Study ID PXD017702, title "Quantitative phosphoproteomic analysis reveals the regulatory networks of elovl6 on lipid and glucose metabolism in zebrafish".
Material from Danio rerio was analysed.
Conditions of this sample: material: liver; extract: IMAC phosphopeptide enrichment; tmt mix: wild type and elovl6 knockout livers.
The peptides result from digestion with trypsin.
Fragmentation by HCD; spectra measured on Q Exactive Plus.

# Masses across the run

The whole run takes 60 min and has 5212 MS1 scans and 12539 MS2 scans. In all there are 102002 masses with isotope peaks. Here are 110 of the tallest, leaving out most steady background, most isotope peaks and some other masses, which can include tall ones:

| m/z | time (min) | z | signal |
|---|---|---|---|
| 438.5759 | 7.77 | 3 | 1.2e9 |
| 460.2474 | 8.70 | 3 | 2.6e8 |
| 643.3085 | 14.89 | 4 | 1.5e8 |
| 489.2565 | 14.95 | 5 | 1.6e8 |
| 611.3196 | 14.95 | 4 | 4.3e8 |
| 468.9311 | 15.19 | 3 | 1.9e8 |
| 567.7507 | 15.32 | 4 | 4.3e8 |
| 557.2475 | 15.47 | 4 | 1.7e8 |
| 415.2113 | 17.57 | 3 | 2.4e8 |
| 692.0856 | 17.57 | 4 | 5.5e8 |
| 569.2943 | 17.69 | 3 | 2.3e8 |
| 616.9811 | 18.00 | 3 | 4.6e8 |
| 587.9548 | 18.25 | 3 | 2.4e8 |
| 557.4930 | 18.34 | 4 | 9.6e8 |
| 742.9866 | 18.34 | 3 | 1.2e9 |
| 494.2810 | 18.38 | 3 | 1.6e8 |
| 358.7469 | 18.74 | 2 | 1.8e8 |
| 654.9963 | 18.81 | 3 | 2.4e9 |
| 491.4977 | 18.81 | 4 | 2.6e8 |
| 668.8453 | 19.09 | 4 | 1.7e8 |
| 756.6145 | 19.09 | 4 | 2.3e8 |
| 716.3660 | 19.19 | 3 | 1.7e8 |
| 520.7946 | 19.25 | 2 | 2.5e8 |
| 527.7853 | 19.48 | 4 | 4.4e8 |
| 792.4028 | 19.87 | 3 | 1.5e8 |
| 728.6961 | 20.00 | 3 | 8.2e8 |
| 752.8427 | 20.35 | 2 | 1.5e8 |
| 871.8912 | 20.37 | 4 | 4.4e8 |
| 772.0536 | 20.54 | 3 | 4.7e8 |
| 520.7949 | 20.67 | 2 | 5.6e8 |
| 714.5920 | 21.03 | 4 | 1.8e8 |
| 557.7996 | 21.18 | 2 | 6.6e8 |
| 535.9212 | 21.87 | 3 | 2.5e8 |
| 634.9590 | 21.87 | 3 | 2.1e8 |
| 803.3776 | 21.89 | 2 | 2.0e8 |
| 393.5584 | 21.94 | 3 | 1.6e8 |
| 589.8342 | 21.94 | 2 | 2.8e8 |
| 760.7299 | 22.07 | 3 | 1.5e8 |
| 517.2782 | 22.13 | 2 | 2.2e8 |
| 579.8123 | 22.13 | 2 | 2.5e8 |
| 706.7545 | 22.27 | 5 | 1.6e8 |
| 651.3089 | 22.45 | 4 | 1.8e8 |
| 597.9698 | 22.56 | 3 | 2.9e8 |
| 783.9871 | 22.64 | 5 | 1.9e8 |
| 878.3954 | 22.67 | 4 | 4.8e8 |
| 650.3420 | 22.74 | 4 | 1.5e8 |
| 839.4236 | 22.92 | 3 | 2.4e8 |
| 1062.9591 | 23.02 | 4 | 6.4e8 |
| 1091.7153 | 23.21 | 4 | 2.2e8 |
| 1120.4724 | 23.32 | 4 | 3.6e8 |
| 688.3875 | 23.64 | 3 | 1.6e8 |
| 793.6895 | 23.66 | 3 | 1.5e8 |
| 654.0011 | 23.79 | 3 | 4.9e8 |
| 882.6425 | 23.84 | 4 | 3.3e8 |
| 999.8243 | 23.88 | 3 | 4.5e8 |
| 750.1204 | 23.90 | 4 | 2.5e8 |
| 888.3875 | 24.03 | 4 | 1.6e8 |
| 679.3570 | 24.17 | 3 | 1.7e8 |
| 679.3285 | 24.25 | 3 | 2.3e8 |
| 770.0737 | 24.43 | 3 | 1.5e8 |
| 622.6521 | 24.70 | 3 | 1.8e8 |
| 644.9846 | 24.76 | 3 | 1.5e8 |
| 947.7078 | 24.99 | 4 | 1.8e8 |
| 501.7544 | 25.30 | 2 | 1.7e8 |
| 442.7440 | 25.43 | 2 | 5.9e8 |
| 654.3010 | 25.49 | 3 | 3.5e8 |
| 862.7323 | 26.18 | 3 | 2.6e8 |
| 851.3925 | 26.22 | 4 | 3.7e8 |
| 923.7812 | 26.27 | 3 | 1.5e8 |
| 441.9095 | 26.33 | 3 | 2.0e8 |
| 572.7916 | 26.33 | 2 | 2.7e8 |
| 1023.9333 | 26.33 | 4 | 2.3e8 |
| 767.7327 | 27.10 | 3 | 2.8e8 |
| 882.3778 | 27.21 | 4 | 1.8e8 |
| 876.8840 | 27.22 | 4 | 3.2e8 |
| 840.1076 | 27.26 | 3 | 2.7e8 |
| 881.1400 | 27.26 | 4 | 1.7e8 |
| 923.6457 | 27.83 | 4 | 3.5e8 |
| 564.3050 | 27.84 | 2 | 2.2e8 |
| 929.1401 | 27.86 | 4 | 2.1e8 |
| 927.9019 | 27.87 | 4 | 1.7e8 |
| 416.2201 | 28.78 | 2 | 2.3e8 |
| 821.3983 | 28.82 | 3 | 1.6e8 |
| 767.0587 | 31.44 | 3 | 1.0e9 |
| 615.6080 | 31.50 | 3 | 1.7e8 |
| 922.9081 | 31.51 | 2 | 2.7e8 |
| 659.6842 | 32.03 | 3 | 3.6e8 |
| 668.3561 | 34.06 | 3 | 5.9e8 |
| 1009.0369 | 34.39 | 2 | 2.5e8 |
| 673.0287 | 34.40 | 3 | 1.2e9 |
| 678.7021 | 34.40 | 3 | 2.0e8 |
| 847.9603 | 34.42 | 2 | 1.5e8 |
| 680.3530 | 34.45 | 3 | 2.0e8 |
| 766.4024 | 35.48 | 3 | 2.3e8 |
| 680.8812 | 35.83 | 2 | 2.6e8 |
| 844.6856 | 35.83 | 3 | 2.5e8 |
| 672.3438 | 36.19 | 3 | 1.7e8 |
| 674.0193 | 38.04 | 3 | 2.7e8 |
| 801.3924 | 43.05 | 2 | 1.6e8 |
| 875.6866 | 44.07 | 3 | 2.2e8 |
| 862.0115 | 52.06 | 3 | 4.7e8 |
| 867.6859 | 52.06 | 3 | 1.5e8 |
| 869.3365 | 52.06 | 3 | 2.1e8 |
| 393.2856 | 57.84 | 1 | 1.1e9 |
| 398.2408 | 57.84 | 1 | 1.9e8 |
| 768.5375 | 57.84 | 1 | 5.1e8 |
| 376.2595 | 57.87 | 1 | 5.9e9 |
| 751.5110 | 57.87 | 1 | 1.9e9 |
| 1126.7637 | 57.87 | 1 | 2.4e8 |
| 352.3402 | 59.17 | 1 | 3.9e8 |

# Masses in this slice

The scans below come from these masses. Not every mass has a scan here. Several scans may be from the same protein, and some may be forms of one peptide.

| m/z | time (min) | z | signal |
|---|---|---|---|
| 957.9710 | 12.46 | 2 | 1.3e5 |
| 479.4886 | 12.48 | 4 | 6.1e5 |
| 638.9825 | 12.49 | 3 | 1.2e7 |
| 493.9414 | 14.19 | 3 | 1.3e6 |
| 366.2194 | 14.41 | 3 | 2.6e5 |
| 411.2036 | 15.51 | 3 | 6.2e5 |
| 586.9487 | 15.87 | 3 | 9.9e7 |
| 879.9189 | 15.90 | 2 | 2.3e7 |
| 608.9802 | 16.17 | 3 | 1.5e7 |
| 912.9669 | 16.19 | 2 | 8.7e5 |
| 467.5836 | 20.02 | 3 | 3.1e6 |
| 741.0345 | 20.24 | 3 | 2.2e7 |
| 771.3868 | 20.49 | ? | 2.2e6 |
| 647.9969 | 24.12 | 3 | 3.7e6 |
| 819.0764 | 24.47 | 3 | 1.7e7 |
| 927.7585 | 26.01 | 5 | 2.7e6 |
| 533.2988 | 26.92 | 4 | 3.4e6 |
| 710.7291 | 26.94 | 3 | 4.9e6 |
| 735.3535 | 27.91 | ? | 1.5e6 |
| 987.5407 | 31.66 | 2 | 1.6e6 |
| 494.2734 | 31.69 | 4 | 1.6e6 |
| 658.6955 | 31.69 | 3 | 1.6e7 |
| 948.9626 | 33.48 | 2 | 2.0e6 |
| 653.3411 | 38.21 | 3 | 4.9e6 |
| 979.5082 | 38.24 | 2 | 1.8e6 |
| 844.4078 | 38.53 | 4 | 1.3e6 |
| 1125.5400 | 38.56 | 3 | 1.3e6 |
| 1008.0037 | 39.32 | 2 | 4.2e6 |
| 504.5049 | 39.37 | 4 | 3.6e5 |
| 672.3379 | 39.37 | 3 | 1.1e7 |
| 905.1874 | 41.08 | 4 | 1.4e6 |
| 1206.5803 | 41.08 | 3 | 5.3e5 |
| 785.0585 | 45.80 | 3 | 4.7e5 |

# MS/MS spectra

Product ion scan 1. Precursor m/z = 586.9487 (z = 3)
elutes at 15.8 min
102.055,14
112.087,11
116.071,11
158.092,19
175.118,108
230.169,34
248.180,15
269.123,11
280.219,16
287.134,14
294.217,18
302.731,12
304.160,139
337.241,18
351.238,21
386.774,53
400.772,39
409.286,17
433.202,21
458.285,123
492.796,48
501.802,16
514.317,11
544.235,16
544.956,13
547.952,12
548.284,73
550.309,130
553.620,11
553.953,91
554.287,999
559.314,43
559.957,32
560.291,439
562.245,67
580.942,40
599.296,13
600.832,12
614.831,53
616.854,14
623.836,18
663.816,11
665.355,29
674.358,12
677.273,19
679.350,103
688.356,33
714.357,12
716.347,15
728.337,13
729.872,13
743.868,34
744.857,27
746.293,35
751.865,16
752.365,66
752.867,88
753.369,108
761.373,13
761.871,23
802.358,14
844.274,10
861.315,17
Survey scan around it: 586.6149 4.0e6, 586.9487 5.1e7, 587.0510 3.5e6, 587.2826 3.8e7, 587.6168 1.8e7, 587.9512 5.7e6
Match: (+229.16)-K(+229.16)NVDS(+79.97)DEEER [99%]
Peaks accounted for: 102.055: imm(E), 112.087: imm(R-17), 158.092: y1-17, 175.118: y1, 230.169: intact tag, 287.134: y2-17, 294.217: b1(2+), 304.160: y2, 351.238: b2(2+), 400.772: b3(2+), 433.202: y3, 458.285: b4(2+), 492.796: b5-98(2+), 544.235: y4-18, 550.309: b6-98(2+), 554.287: precursor-98(3+), 562.245: y4, 580.942: precursor-18(3+), 599.296: b6(2+), 614.831: b7-98(2+), 663.816: b7(2+), 677.273: y5, 679.350: b8-98(2+), 728.337: b8(2+), 743.868: b9-98(2+), 746.293: y6-98, 844.274: y6, 861.315: y7-98

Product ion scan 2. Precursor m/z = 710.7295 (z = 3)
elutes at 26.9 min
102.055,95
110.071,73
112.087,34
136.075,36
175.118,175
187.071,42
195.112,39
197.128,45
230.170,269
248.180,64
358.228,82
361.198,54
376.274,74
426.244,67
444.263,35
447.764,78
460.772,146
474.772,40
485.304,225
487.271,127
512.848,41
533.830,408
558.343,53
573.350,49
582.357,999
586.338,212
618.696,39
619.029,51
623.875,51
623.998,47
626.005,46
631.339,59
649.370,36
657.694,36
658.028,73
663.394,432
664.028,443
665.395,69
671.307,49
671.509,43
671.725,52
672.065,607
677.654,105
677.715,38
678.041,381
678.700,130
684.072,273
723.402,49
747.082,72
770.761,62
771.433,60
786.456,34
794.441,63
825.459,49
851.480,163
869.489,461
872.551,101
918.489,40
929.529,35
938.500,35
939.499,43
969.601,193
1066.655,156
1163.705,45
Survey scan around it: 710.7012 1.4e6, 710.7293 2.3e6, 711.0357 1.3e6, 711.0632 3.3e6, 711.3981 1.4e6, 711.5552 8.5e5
Match: (+229.16)-QEVVTT(+79.97)PPPPSVGK(+229.16)R [98%]
Peaks accounted for: 102.055: imm(E), 112.087: imm(R-17), 175.118: y1, 195.112: PP internal, 230.170: intact tag, 358.228: b1, 485.304: y7(2+), 487.271: b2, 533.830: y8(2+), 558.343: a3, 573.350: y9-18(2+), 582.357: y9(2+), 586.338: b3, 623.875: y10-98(2+), 786.456: b5, 869.489: b6-98, 872.551: y6, 969.601: y7, 1066.655: y8, 1163.705: y9

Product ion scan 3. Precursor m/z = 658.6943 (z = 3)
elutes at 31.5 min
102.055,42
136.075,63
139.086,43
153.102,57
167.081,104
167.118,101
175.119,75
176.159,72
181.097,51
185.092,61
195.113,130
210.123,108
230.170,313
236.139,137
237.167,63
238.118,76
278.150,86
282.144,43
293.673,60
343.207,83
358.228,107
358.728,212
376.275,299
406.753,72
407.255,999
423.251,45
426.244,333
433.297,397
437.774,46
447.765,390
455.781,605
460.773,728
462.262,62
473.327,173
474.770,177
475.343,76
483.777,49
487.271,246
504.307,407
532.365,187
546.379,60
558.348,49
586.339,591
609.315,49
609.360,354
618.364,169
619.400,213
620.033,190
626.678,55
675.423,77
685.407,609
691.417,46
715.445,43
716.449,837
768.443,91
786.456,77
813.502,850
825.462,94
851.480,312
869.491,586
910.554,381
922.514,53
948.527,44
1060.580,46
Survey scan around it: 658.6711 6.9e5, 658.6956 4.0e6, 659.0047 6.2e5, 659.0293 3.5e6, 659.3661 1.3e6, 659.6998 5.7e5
Relative to scan 2, this peptide measures about 156.11 Da lighter. The peaks in common include scan 2's b1, b2, b3 and b5. Shifted by that mass, divided by the ion's charge: scan 2's y6 to 716.449 (y5 here), y7 to 813.502 (y6 here), y7(2+) to 407.255 (y6(2+) here), y8 to 910.554 (y7 here), y8(2+) to 455.781 (y7(2+) here).
Match: (+229.16)-QEVVTT(+79.97)PPPPSVGK(+229.16) [95%]; (+229.16)-QEVVT(+79.97)TPPPPSVGK(+229.16) [5%]
The doubt is over which residue is modified.
Peaks accounted for, taking the likeliest candidate: 102.055: imm(E), 167.081: PS-18 internal, 167.118: PP-28 internal, 185.092: PS internal, 195.113: PP internal, 230.170: intact tag, 282.144: PPS internal, 358.228: b1, 358.728: y5(2+), 376.275: y1, 407.255: y6(2+), 433.297: y2, 455.781: y7(2+), 487.271: b2, 504.307: y8(2+), 532.365: y3, 558.348: a3, 586.339: b3, 619.400: y4, 685.407: b4, 716.449: y5, 768.443: b5-18, 786.456: b5, 813.502: y6, 869.491: b6-98, 910.554: y7

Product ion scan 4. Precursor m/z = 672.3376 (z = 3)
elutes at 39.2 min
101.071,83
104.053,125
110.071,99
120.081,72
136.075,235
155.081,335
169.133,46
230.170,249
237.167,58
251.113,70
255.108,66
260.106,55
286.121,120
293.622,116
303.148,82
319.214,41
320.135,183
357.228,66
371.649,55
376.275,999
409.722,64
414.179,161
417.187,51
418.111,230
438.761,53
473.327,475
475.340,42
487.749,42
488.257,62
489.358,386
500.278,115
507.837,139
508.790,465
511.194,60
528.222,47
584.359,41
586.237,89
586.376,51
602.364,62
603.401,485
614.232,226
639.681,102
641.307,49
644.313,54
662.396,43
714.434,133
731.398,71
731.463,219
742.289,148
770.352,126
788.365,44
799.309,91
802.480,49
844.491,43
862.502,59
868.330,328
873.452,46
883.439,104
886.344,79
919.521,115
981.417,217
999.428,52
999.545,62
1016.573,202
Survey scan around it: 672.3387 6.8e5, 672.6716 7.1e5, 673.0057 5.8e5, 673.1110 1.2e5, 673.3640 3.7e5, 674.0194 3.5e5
Match: (+42.01)-AHS(+79.97)PVQGSLPGMQNLK(+229.16) [99%]
Peaks accounted for: 101.071: imm(Q), 104.053: imm(M), 110.071: imm(H), 155.081: PG internal, 230.170: intact tag, 251.113: b2, 260.106: MQ internal, 286.121: PGM internal, 320.135: b3-98, 371.649: b6(2+), 376.275: y1, 414.179: PGMQ internal, 417.187: b4-98, 418.111: b3, 489.358: y2, 500.278: y7-17(2+), 508.790: y7(2+), 528.222: PGMQN internal, 586.237: a5, 586.376: y3-17, 603.401: y3, 614.232: b5, 639.681: precursor-98(3+), 641.307: PGMQNL internal, 644.313: b6-98, 714.434: y4-17, 731.463: y4, 742.289: b6, 788.365: b8-98, 799.309: b7, 862.502: y5, 868.330: b8-18, 886.344: b8, 919.521: y6, 981.417: b9-18, 999.428: b9, 999.545: y7-17, 1016.573: y7

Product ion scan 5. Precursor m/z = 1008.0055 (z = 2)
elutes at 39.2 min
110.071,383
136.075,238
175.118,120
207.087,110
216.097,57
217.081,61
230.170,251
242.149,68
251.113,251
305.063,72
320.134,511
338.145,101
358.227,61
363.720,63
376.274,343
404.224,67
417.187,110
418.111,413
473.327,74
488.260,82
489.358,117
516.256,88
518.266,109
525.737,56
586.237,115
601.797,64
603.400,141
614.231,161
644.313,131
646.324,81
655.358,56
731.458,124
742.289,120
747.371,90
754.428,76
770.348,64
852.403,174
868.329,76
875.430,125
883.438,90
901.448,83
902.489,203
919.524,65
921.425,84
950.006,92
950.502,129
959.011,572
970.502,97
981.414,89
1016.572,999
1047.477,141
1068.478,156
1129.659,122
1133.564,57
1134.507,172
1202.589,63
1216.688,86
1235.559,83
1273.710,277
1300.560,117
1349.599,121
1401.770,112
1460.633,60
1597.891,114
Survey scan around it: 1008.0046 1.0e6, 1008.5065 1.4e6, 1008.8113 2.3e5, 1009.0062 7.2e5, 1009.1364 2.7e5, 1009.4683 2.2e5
The same neutral mass as scan 4, at another charge and at about the same time. Recurring here: that scan's b5, b6, y1, y2, y3, y4, y6 and y7.
Match: (+42.01)-AHS(+79.97)PVQGSLPGMQNLK(+229.16) [99%]
Peaks accounted for: 110.071: imm(H), 230.170: intact tag, 251.113: b2, 305.063: HS(+79.97) internal, 320.134: b3-98, 376.274: y1, 417.187: b4-98, 418.111: b3, 489.358: y2, 516.256: b5-98, 586.237: a5, 603.400: y3, 614.231: b5, 644.313: b6-98, 731.458: y4, 742.289: b6, 868.329: b8-18, 901.448: b9-98, 902.489: y6-17, 919.524: y6, 959.011: precursor-98(2+), 981.414: b9-18, 1016.572: y7, 1129.659: y8, 1216.688: y9, 1273.710: y10, 1401.770: y11, 1597.891: y13

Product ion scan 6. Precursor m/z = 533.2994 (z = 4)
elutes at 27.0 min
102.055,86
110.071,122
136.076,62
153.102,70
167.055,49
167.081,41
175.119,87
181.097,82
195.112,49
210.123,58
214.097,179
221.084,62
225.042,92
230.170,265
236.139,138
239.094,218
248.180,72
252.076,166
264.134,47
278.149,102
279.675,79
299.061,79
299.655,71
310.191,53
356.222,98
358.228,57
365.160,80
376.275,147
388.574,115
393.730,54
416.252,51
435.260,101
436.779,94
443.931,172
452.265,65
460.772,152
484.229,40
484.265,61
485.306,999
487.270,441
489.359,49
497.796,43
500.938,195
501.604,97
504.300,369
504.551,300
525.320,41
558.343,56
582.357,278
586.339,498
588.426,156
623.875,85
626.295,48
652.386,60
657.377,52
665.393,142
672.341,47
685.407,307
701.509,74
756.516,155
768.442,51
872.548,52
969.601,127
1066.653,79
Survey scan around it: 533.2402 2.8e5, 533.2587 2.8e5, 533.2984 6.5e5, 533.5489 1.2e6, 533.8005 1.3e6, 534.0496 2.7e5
The same neutral mass as scan 2, in a different charge state and at about the same time. Shared peaks include that scan's b2, b3, y1, y6, y7, y7(2+), y8 and y9(2+).
Match: (+229.16)-QEVVTT(+79.97)PPPPSVGK(+229.16)R [98%]
Peaks accounted for: 102.055: imm(E), 175.119: y1, 195.112: PP internal, 230.170: intact tag, 356.222: y8(3+), 358.228: b1, 388.574: y9(3+), 436.779: y6(2+), 485.306: y7(2+), 487.270: b2, 525.320: y8-17(2+), 558.343: a3, 582.357: y9(2+), 586.339: b3, 623.875: y10-98(2+), 685.407: b4, 768.442: b5-18, 872.548: y6, 969.601: y7, 1066.653: y8

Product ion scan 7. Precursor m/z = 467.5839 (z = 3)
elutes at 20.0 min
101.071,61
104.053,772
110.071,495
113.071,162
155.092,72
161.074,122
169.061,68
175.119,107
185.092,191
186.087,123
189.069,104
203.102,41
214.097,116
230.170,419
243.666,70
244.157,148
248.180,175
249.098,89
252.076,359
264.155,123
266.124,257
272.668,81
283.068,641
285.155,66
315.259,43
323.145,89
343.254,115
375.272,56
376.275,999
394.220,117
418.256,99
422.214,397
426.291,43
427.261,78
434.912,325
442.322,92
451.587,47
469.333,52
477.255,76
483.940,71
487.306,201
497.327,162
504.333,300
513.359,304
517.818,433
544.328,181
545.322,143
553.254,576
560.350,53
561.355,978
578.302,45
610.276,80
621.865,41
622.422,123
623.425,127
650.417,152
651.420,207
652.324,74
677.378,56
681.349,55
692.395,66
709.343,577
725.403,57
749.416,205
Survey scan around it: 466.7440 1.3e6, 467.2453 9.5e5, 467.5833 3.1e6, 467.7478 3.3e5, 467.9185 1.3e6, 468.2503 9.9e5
Match: (+229.16)-SAVS(+79.97)WGQK(+229.16) [90%]; (+229.16)-S(+79.97)AVSWGQK(+229.16) [5%]
The doubt is over which residue is modified.
Peaks accounted for, taking the likeliest candidate: 101.071: imm(Q), 230.170: intact tag, 244.157: y2-17(2+), 272.668: y3-17(2+), 376.275: y1, 487.306: b3, 504.333: y2, 544.328: y3-17, 561.355: y3

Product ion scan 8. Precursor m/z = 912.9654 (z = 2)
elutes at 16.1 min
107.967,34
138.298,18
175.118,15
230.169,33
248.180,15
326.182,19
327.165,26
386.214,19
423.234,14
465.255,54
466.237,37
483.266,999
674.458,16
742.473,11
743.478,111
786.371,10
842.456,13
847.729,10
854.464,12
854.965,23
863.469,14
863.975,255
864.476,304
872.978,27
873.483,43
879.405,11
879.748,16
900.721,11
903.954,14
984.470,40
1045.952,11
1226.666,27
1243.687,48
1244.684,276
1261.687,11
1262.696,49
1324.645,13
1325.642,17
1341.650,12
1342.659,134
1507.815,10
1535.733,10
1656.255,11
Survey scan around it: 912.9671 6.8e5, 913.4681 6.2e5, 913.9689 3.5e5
Match: (+229.16)-SK(+229.16)S(+79.97)PTSTDPPGGR [98%]
Peaks accounted for: 175.118: y1, 230.169: intact tag, 386.214: y4, 466.237: y5-17, 483.266: y5, 674.458: b2, 743.478: b3-98, 786.371: y8, 863.975: precursor-98(2+), 864.476: precursor-98(2+) 13C, 903.954: precursor-18(2+), 984.470: y10, 1244.684: b8-98, 1324.645: b8-18, 1325.642: b8-17, 1342.659: b8

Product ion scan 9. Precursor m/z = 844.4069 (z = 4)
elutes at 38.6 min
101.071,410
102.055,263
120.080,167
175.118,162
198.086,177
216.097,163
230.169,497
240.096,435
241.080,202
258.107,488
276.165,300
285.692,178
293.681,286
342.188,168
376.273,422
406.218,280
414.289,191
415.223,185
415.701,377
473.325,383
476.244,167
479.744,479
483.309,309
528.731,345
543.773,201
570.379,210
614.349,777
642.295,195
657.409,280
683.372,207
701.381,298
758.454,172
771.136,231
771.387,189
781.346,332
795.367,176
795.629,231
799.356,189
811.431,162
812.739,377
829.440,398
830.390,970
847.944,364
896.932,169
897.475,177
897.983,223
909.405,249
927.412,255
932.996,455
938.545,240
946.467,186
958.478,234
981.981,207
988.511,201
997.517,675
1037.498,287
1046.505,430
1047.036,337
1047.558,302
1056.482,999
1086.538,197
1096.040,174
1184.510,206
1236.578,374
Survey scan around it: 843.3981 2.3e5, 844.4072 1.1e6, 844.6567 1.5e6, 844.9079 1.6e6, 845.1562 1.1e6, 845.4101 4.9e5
Match: (+229.16)-ALS(+79.97)MSQEQVEAVK(+229.16)TPT(+79.97)PEPQEAETR [90%]; (+229.16)-ALS(+79.97)MSQEQVEAVK(+229.16)T(+79.97)PTPEPQEAETR [5%]
The doubt is over which residue is modified.
Peaks accounted for, taking the likeliest candidate: 101.071: imm(Q), 102.055: imm(E), 175.118: y1, 198.086: SQ-18 internal, 216.097: SQ internal, 230.169: intact tag, 240.096: QE-18 internal, 258.107: QE internal, 276.165: y2, 414.289: b2, 415.701: y7(2+), 476.244: y4, 483.309: b3-98, 614.349: b4-98, 657.409: EAVK(+229.16) internal, 701.381: b5-98, 781.346: b5-18, 799.356: b5, 829.440: b6-98, 830.390: y7, 847.944: y13-98(2+), 896.932: y13(2+), 897.475: y14-98(2+), 897.983: y14-98(2+) 13C, 909.405: b6-18, 927.412: b6, 932.996: y15-98(2+), 946.467: y14(2+), 958.478: b7-98, 981.981: y15(2+), 997.517: y16-98(2+), 1037.498: y16-18(2+), 1046.505: y16(2+), 1056.482: y9, 1086.538: b8-98, 1096.040: y17(2+), 1184.510: b8, 1236.578: y11-98

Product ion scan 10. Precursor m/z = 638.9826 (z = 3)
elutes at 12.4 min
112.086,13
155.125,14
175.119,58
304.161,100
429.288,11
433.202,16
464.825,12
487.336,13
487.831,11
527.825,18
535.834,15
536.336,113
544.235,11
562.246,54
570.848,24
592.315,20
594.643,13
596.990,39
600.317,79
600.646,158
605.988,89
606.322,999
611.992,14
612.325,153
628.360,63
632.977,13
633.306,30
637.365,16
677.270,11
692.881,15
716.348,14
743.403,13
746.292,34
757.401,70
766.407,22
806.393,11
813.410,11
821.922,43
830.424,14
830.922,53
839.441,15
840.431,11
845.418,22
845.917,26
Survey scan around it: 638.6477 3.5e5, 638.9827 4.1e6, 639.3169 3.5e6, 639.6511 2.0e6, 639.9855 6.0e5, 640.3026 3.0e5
Compared with scan 1, the neutral mass is about 156.10 Da heavier. Shared peaks include that scan's y1, y2, y3, y4 and y5. Shifted by that mass, divided by the ion's charge: scan 1's b2(2+) to 429.288 (b3(2+) here), b4(2+) to 536.336 (b5(2+) here), b8(2+) to 806.393 (b9(2+) here).
Match: (+229.16)-RK(+229.16)NVDS(+79.97)DEEER [99%]
Peaks accounted for: 112.086: imm(R-17), 175.119: y1, 304.161: y2, 429.288: b3(2+), 433.202: y3, 527.825: b5-17(2+), 536.336: b5(2+), 544.235: y4-18, 562.246: y4, 570.848: b6-98(2+), 606.322: precursor-98(3+), 628.360: b7-98(2+), 632.977: precursor-18(3+), 633.306: precursor-17(3+), 677.270: y5, 692.881: b8-98(2+), 716.348: y10-98(2+), 746.292: y6-98, 757.401: b9-98(2+), 806.393: b9(2+), 821.922: b10-98(2+)

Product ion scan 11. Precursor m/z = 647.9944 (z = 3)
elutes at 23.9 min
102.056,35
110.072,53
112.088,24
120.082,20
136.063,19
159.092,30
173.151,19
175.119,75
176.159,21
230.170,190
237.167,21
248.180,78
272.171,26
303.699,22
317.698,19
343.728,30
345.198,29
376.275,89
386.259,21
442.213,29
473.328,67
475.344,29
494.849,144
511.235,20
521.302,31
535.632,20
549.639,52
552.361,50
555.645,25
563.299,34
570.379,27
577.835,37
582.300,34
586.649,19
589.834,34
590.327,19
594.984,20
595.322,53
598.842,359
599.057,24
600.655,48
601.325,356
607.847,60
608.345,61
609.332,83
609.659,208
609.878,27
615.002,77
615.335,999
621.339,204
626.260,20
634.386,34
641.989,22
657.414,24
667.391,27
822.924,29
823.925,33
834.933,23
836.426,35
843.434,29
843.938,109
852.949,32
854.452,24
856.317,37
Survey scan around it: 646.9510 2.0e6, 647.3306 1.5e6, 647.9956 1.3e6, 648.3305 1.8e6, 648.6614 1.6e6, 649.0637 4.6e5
Match: unknown

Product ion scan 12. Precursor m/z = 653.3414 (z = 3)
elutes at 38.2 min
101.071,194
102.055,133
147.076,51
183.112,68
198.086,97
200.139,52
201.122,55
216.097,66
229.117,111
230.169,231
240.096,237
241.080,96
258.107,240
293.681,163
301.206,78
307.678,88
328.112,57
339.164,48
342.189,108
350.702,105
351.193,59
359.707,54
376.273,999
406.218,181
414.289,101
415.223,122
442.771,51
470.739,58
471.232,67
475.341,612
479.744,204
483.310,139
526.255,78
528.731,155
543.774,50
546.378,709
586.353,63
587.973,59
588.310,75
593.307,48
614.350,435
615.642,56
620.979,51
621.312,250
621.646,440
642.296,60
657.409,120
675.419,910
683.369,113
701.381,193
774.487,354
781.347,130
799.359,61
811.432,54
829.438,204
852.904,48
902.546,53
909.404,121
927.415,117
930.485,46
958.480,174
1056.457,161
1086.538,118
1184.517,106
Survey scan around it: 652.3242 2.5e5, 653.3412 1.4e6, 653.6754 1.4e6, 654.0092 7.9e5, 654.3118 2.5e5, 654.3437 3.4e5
Relative to scan 9, this peptide measures about 1416.60 Da lighter. The peaks in common include scan 9's b2, b5, b6 and b8.
Match: (+229.16)-ALS(+79.97)MSQEQVEAVK(+229.16) [99%]
Peaks accounted for: 101.071: imm(Q), 102.055: imm(E), 198.086: SQ-18 internal, 201.122: VE-28 internal, 216.097: SQ internal, 229.117: VE internal, 230.169: intact tag, 240.096: QE-18 internal, 258.107: QE internal, 301.206: b1, 376.273: y1, 414.289: b2, 442.771: y6-18(2+), 475.341: y2, 483.310: b3-98, 546.378: y3, 614.350: b4-98, 657.409: y4-18, 675.419: y4, 701.381: b5-98, 774.487: y5, 781.347: b5-18, 799.359: b5, 829.438: b6-98, 902.546: y6, 909.404: b6-18, 927.415: b6, 958.480: b7-98, 1056.457: b7, 1086.538: b8-98, 1184.517: b8

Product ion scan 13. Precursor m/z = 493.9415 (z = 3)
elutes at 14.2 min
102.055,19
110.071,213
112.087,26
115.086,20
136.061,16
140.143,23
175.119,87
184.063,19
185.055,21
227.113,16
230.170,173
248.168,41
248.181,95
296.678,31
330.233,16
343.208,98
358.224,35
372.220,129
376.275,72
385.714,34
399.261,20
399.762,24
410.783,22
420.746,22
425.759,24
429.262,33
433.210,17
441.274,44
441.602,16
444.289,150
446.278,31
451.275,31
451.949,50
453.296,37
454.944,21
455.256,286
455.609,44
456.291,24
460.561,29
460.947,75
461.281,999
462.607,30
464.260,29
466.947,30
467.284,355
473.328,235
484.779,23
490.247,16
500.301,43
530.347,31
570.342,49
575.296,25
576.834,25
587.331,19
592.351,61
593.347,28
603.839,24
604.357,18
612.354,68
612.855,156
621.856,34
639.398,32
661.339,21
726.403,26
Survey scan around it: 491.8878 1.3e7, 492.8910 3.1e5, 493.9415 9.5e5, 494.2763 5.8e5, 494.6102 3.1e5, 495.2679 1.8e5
Match: (+229.16)-QAASRPS(+79.97)PK(+229.16) [99%]
Peaks accounted for: 112.087: imm(R-17), 230.170: intact tag, 330.233: a1, 358.224: b1, 372.220: b5(2+), 376.275: y1, 420.746: b6(2+), 429.262: b2, 455.256: b7-98(2+), 461.281: precursor-98(3+), 473.328: y2, 500.301: b3, 587.331: b4, 639.398: y4-98, 726.403: b5-17

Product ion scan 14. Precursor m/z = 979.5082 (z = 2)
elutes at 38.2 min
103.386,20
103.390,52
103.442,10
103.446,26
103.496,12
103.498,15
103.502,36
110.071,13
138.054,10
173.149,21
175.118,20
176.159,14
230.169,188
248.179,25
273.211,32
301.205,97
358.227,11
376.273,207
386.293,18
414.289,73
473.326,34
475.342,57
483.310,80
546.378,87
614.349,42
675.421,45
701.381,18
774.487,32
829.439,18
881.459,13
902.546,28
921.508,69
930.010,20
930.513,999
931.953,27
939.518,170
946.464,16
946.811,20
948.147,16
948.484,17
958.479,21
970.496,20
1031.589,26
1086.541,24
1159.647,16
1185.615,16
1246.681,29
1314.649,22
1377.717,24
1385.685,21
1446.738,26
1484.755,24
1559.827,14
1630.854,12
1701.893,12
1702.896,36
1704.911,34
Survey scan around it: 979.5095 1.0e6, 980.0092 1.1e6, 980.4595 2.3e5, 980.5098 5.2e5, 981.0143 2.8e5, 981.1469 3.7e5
The same neutral mass as scan 12, at another charge and at about the same time. The peaks in common include scan 12's b1, b2, y1, y2, y3, y4, y5 and y6.
Match: (+229.16)-ALS(+79.97)MSQEQVEAVK(+229.16) [99%]
Peaks accounted for: 230.169: intact tag, 273.211: a1, 301.205: b1, 376.273: y1, 386.293: a2, 414.289: b2, 475.342: y2, 483.310: b3-98, 546.378: y3, 614.349: b4-98, 675.421: y4, 701.381: b5-98, 774.487: y5, 829.439: b6-98, 902.546: y6, 930.513: precursor-98(2+), 958.479: b7-98, 970.496: precursor-18(2+), 1031.589: y7, 1086.541: b8-98, 1159.647: y8, 1185.615: b9-98, 1246.681: y9, 1314.649: b10-98, 1377.717: y10, 1385.685: b11-98, 1446.738: y11-98, 1484.755: b12-98, 1559.827: y12-98

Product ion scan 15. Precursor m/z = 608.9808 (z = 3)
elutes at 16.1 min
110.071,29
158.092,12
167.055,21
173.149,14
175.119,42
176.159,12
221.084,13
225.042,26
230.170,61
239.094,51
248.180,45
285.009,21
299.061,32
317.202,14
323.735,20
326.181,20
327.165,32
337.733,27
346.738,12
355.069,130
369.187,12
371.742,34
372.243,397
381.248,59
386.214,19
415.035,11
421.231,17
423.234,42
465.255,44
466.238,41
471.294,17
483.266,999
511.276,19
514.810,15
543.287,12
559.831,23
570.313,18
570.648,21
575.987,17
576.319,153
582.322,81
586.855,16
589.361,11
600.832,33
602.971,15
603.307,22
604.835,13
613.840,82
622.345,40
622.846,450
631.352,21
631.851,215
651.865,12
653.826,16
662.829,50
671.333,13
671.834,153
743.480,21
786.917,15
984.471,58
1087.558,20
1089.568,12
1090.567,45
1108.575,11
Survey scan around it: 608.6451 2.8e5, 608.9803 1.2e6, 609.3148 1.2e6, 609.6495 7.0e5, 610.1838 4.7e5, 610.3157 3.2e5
The same neutral mass as scan 8, in a different charge state and at about the same time. Shared peaks include scan 8's y1, y4, y5 and y10.
Match: (+229.16)-SK(+229.16)S(+79.97)PTSTDPPGGR [99%]
Peaks accounted for: 158.092: y1-17, 175.119: y1, 230.170: intact tag, 317.202: b1, 337.733: b2(2+), 369.187: y4-17, 372.243: b3-98(2+), 386.214: y4, 421.231: b3(2+), 466.238: y5-17, 471.294: b5-98(2+), 483.266: y5, 511.276: b5-18(2+), 514.810: b6-98(2+), 576.319: precursor-98(3+), 602.971: precursor-18(3+), 603.307: precursor-17(3+), 622.846: b8-98(2+), 662.829: b8-18(2+), 671.834: b8(2+), 743.480: b3-98, 984.471: y10, 1108.575: b6-18

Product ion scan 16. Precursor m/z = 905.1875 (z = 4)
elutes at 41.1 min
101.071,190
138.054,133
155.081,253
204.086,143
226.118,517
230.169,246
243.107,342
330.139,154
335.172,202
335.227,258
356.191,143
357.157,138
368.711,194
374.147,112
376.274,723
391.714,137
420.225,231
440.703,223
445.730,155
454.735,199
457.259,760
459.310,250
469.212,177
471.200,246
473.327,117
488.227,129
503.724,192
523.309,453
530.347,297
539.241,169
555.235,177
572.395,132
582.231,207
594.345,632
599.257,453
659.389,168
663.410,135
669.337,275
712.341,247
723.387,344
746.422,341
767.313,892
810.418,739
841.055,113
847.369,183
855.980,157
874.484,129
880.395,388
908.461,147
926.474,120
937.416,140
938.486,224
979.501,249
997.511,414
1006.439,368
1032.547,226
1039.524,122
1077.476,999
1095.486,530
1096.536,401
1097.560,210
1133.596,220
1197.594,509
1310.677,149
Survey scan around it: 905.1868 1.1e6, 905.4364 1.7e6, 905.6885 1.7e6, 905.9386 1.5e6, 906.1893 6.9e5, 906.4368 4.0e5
Match: (+229.16)-SAS(+79.97)PDLGSAPGAMNQITASNQLTGTQSEAM(+15.99)K(+229.16) [85%]; (+229.16)-S(+79.97)ASPDLGSAPGAMNQITASNQLTGTQSEAM(+15.99)K(+229.16) [10%]
The doubt is over which residue is modified.
Peaks accounted for, taking the likeliest candidate: 101.071: imm(Q), 155.081: PG internal, 226.118: APG internal, 230.169: intact tag, 243.107: NQ internal, 330.139: SNQ internal, 356.191: NQI internal, 357.157: PGAM internal, 374.147: MNQ internal, 376.274: y1, 457.259: b3-98, 459.310: y2-64, 471.200: PGAMN internal, 523.309: y2, 530.347: y3-64, 555.235: b3, 594.345: y3, 599.257: PGAMNQ internal, 659.389: y4-64, 669.337: b5-98, 723.387: y4, 746.422: y5-64, 767.313: b5, 810.418: y5, 874.484: y6-64, 880.395: b6, 926.474: b8-98, 937.416: b7, 997.511: b9-98, 1006.439: b8-18, 1032.547: y8-64, 1039.524: y7, 1077.476: b9-18, 1095.486: b9, 1096.536: y8, 1133.596: y9-64, 1197.594: y9, 1310.677: y10

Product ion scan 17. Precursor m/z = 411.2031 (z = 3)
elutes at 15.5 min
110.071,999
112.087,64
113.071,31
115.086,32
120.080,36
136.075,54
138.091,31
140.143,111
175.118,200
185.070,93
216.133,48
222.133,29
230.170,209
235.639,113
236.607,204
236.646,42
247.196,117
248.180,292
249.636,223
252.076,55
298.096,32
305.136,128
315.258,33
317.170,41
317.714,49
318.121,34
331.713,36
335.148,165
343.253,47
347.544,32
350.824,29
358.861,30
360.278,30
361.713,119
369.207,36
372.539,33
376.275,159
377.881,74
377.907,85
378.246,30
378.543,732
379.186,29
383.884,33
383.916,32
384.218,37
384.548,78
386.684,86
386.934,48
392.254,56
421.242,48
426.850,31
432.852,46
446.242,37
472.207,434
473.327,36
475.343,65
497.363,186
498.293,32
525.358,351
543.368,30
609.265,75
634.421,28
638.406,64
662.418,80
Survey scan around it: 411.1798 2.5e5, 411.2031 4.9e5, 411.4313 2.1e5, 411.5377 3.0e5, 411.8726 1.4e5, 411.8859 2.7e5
Match: (+229.16)-LS(+79.97)IHHC(+57.02)R [65%]; none of these [35%]
Peaks accounted for: 110.071: imm(H), 112.087: imm(R-17), 175.118: y1, 230.170: intact tag, 236.607: y3(2+), 298.096: HC(+57.02) internal, 305.136: y4(2+), 315.258: a1, 318.121: y2-17, 331.713: b4-98(2+), 335.148: y2, 343.253: b1, 378.543: precursor-98(3+), 472.207: y3, 525.358: b3-98, 609.265: y4, 662.418: b4-98

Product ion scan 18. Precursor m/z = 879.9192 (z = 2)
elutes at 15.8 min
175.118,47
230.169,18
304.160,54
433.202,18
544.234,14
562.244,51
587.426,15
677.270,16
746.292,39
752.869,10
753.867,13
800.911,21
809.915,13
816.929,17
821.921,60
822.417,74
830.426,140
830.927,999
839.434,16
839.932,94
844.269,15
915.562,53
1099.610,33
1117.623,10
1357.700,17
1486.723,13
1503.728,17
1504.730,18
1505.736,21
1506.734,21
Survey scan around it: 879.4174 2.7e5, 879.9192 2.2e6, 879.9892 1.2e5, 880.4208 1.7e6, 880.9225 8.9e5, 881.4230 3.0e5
The same neutral mass as scan 1, in a different charge state and at about the same time. Shared peaks include scan 1's y1, y2, y3, y4, y5 and y6.
Match: (+229.16)-K(+229.16)NVDS(+79.97)DEEER [99%]
Peaks accounted for: 175.118: y1, 230.169: intact tag, 304.160: y2, 433.202: y3, 544.234: y4-18, 562.244: y4, 587.426: b1, 677.270: y5, 746.292: y6-98, 830.927: precursor-98(2+), 844.269: y6, 915.562: b4, 1099.610: b6-98, 1357.700: b8-98

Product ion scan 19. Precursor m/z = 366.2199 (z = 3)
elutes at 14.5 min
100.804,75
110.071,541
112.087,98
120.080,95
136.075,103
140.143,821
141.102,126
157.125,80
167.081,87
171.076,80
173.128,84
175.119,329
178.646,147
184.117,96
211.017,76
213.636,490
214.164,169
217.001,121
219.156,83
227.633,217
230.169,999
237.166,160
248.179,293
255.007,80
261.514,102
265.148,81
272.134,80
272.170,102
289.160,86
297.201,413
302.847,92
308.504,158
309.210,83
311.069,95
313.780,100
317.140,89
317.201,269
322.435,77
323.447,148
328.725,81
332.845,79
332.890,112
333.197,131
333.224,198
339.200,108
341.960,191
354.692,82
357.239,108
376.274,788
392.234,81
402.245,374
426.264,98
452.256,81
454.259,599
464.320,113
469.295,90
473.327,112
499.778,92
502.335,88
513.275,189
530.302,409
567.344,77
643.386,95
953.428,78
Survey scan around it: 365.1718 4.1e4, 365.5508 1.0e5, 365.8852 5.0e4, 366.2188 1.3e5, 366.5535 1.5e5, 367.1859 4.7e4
Match: (+229.16)-SHLNLQR [90%]
Peaks accounted for: 110.071: imm(H), 112.087: imm(R-17), 175.119: y1, 227.633: b2(2+), 230.169: intact tag, 317.201: b1, 426.264: a2, 454.259: b2, 513.275: y4-17, 530.302: y4, 567.344: b3, 643.386: y5

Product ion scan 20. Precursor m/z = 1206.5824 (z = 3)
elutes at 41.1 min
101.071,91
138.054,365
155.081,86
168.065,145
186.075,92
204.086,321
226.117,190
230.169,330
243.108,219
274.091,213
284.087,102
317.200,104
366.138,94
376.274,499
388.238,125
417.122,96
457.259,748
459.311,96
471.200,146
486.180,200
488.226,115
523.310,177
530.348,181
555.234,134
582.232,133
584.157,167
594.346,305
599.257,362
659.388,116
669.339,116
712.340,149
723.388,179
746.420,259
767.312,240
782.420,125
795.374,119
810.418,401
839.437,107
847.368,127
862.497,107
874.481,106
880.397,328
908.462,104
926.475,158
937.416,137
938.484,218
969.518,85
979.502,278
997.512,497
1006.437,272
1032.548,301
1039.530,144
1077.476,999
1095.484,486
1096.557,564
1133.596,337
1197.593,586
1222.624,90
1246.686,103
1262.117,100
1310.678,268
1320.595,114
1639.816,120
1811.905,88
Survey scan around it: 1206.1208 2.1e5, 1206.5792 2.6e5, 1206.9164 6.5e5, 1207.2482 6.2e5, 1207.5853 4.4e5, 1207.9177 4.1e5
Same neutral mass as scan 16, at another charge and at about the same time. Recurring here: scan 16's y2, y3, y4, y5, y7, y8, y9 and y10.
Match: (+229.16)-SAS(+79.97)PDLGSAPGAMNQITASNQLTGTQSEAM(+15.99)K(+229.16) [99%]
Peaks accounted for: 101.071: imm(Q), 155.081: PG internal, 226.117: APG internal, 230.169: intact tag, 243.108: NQ internal, 317.200: b1, 376.274: y1, 388.238: b2, 457.259: b3-98, 459.311: y2-64, 471.200: PGAMN internal, 523.310: y2, 530.348: y3-64, 555.234: b3, 594.346: y3, 599.257: PGAMNQ internal, 659.388: y4-64, 669.339: b5-98, 723.388: y4, 746.420: y5-64, 767.312: b5, 782.420: b6-98, 810.418: y5, 839.437: b7-98, 874.481: y6-64, 880.397: b6, 926.475: b8-98, 937.416: b7, 938.484: y6, 997.512: b9-98, 1006.437: b8-18, 1032.548: y8-64, 1039.530: y7, 1077.476: b9-18, 1095.484: b9, 1096.557: y8, 1133.596: y9-64, 1197.593: y9, 1222.624: b12-98, 1246.686: y10-64, 1262.117: y22(2+), 1310.678: y10, 1320.595: b12, 1639.816: y13, 1811.905: y15

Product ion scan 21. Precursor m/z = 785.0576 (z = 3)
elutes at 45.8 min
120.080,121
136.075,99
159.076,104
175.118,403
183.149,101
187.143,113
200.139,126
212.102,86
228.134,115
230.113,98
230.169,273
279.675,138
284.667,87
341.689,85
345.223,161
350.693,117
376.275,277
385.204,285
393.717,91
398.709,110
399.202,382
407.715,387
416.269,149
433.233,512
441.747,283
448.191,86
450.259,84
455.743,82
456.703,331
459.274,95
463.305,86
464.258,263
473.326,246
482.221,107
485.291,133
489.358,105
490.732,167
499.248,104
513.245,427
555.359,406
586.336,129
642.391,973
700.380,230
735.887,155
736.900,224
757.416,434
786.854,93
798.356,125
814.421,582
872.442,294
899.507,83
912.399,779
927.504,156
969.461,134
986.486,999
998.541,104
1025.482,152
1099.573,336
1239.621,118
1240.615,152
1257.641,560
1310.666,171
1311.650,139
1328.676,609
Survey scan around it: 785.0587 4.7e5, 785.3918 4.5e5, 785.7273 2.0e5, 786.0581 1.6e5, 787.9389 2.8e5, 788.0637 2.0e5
Match: (+229.16)-SVS(+79.97)TNNIAGTLNDDSPLGLR [75%]; (+229.16)-S(+79.97)VSTNNIAGTLNDDSPLGLR [20%]; (+229.16)-SVST(+79.97)NNIAGTLNDDSPLGLR [5%]
The doubt is over which residue is modified.
Peaks accounted for, taking the likeliest candidate: 159.076: GT internal, 175.118: y1, 200.139: NI-28 internal, 212.102: AGT-18 internal, 228.134: NI internal, 230.113: AGT internal, 230.169: intact tag, 345.223: y3, 416.269: b2, 485.291: b3-98, 555.359: y5, 586.336: b4-98, 642.391: y6, 700.380: b5-98, 757.416: y7, 798.356: b5, 814.421: b6-98, 872.442: y8, 912.399: b6, 927.504: b7-98, 986.486: y9, 998.541: b8-98, 1025.482: b7, 1099.573: y10, 1239.621: y12-18, 1240.615: y12-17, 1257.641: y12, 1310.666: y13-18, 1311.650: y13-17, 1328.676: y13

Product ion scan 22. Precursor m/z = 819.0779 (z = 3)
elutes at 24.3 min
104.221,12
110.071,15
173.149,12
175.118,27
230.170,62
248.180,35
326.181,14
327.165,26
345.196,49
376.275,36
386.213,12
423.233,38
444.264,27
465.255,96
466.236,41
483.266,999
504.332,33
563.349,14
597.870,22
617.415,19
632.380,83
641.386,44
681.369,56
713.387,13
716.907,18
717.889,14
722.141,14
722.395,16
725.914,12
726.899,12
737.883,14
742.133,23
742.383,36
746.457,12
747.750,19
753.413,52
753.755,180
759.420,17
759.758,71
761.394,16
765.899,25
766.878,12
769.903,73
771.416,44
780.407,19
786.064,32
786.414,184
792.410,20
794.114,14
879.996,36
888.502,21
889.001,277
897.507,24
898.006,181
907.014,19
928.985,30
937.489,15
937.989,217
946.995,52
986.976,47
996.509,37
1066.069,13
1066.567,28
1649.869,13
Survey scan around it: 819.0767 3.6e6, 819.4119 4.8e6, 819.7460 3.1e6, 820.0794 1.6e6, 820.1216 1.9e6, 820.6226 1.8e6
Match: (+229.16)-DVPARS(+79.97)K(+229.16)S(+79.97)PISTDPPGGR [75%]; (+229.16)-DVPARS(+79.97)K(+229.16)SPIS(+79.97)TDPPGGR [5%]; none of these [20%]
The doubt is over which residue is modified.
Peaks accounted for, taking the likeliest candidate: 175.118: y1, 230.170: intact tag, 345.196: b1, 386.213: y4, 444.264: b2, 466.236: y5-17, 483.266: y5, 597.870: b7-98(2+), 681.369: b8-98(2+), 786.414: precursor-98(3+), 937.989: b13-98(2+), 986.976: b13(2+), 996.509: y10

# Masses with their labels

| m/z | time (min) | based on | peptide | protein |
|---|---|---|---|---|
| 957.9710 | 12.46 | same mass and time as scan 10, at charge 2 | (+229.16)-RK(+229.16)NVDS(+79.97)DEEER | sdad1 |
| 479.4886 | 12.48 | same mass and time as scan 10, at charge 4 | (+229.16)-RK(+229.16)NVDS(+79.97)DEEER | sdad1 |
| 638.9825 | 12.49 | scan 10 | (+229.16)-RK(+229.16)NVDS(+79.97)DEEER | sdad1 |
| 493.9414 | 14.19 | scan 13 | (+229.16)-QAASRPS(+79.97)PK(+229.16) | srrm2 |
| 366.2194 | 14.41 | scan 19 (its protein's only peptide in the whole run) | (+229.16)-SHLNLQR | G-protein coupled receptor 87-like (A0AC58HEQ9) (rests on one peptide) |
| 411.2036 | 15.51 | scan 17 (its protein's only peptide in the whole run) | (+229.16)-LS(+79.97)IHHC(+57.02)R (uncertain) | zfyve1, if the peptide is right (rests on one peptide) |
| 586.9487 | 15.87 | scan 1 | (+229.16)-K(+229.16)NVDS(+79.97)DEEER | sdad1 |
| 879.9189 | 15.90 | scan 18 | (+229.16)-K(+229.16)NVDS(+79.97)DEEER | sdad1 |
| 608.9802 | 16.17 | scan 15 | (+229.16)-SK(+229.16)S(+79.97)PTSTDPPGGR | srrm2 |
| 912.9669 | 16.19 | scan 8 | (+229.16)-SK(+229.16)S(+79.97)PTSTDPPGGR | srrm2 |
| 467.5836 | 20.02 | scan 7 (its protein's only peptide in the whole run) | (+229.16)-SAVS(+79.97)WGQK(+229.16) (site uncertain) | c2cd3 (rests on one peptide) |
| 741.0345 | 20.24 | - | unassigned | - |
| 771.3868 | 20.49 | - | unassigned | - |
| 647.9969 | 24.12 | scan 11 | unassigned | - |
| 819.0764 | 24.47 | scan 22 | (+229.16)-DVPARS(+79.97)K(+229.16)S(+79.97)PISTDPPGGR (site uncertain) | a variant or close relative of srrm2 |
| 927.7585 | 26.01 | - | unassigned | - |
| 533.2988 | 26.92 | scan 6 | (+229.16)-QEVVTT(+79.97)PPPPSVGK(+229.16)R | add3a |
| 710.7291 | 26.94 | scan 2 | (+229.16)-QEVVTT(+79.97)PPPPSVGK(+229.16)R | add3a |
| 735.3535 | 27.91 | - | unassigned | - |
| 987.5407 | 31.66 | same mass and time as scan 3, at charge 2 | (+229.16)-QEVVTT(+79.97)PPPPSVGK(+229.16) (site uncertain) | add3a |
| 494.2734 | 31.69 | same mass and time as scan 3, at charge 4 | (+229.16)-QEVVTT(+79.97)PPPPSVGK(+229.16) (site uncertain) | add3a |
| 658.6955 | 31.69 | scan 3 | (+229.16)-QEVVTT(+79.97)PPPPSVGK(+229.16) (site uncertain) | add3a |
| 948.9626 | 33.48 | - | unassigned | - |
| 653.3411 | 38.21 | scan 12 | (+229.16)-ALS(+79.97)MSQEQVEAVK(+229.16) | nrbp2b |
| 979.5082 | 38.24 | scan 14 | (+229.16)-ALS(+79.97)MSQEQVEAVK(+229.16) | nrbp2b |
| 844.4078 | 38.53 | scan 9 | (+229.16)-ALS(+79.97)MSQEQVEAVK(+229.16)TPT(+79.97)PEPQEAETR (site uncertain) | nrbp2b |
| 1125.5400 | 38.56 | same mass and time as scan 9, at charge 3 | (+229.16)-ALS(+79.97)MSQEQVEAVK(+229.16)TPT(+79.97)PEPQEAETR (site uncertain) | nrbp2b |
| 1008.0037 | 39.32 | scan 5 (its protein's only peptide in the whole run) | (+42.01)-AHS(+79.97)PVQGSLPGMQNLK(+229.16) | stk24b (rests on one peptide) |
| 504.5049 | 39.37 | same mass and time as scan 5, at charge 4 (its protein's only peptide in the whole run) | (+42.01)-AHS(+79.97)PVQGSLPGMQNLK(+229.16) | stk24b (rests on one peptide) |
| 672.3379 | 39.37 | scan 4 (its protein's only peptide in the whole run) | (+42.01)-AHS(+79.97)PVQGSLPGMQNLK(+229.16) | stk24b (rests on one peptide) |
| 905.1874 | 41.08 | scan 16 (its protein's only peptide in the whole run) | (+229.16)-SAS(+79.97)PDLGSAPGAMNQITASNQLTGTQSEAM(+15.99)K(+229.16) (site uncertain) | caprin1b (rests on one peptide) |
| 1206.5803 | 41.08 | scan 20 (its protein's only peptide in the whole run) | (+229.16)-SAS(+79.97)PDLGSAPGAMNQITASNQLTGTQSEAM(+15.99)K(+229.16) | caprin1b (rests on one peptide) |
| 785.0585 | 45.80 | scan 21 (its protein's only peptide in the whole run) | (+229.16)-SVS(+79.97)TNNIAGTLNDDSPLGLR (site uncertain) | arhgef2a (rests on one peptide) |

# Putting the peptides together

- Scans 1, 10 and 18: 2 peptides of Protein SDA1 homolog (sdad1, Q6NV26). These scans cover residues 576-586 of its 682 residues.
- Scans 2, 3 and 6: 2 peptides of Adducin 3 (gamma) a (add3a, A0A2R8Q5P5). These scans cover residues 7-21 of its 678 residues.
- Scans 8, 13, 15 and 22: 3 peptides of Serine/arginine repetitive matrix 2 (srrm2, F1QLP6) or of its close relatives.
- Scans 9, 12 and 14: 2 peptides of Nuclear receptor-binding protein 2 (nrbp2b, A0A8M9PXK2). These scans cover residues 403-427 of its 513 residues.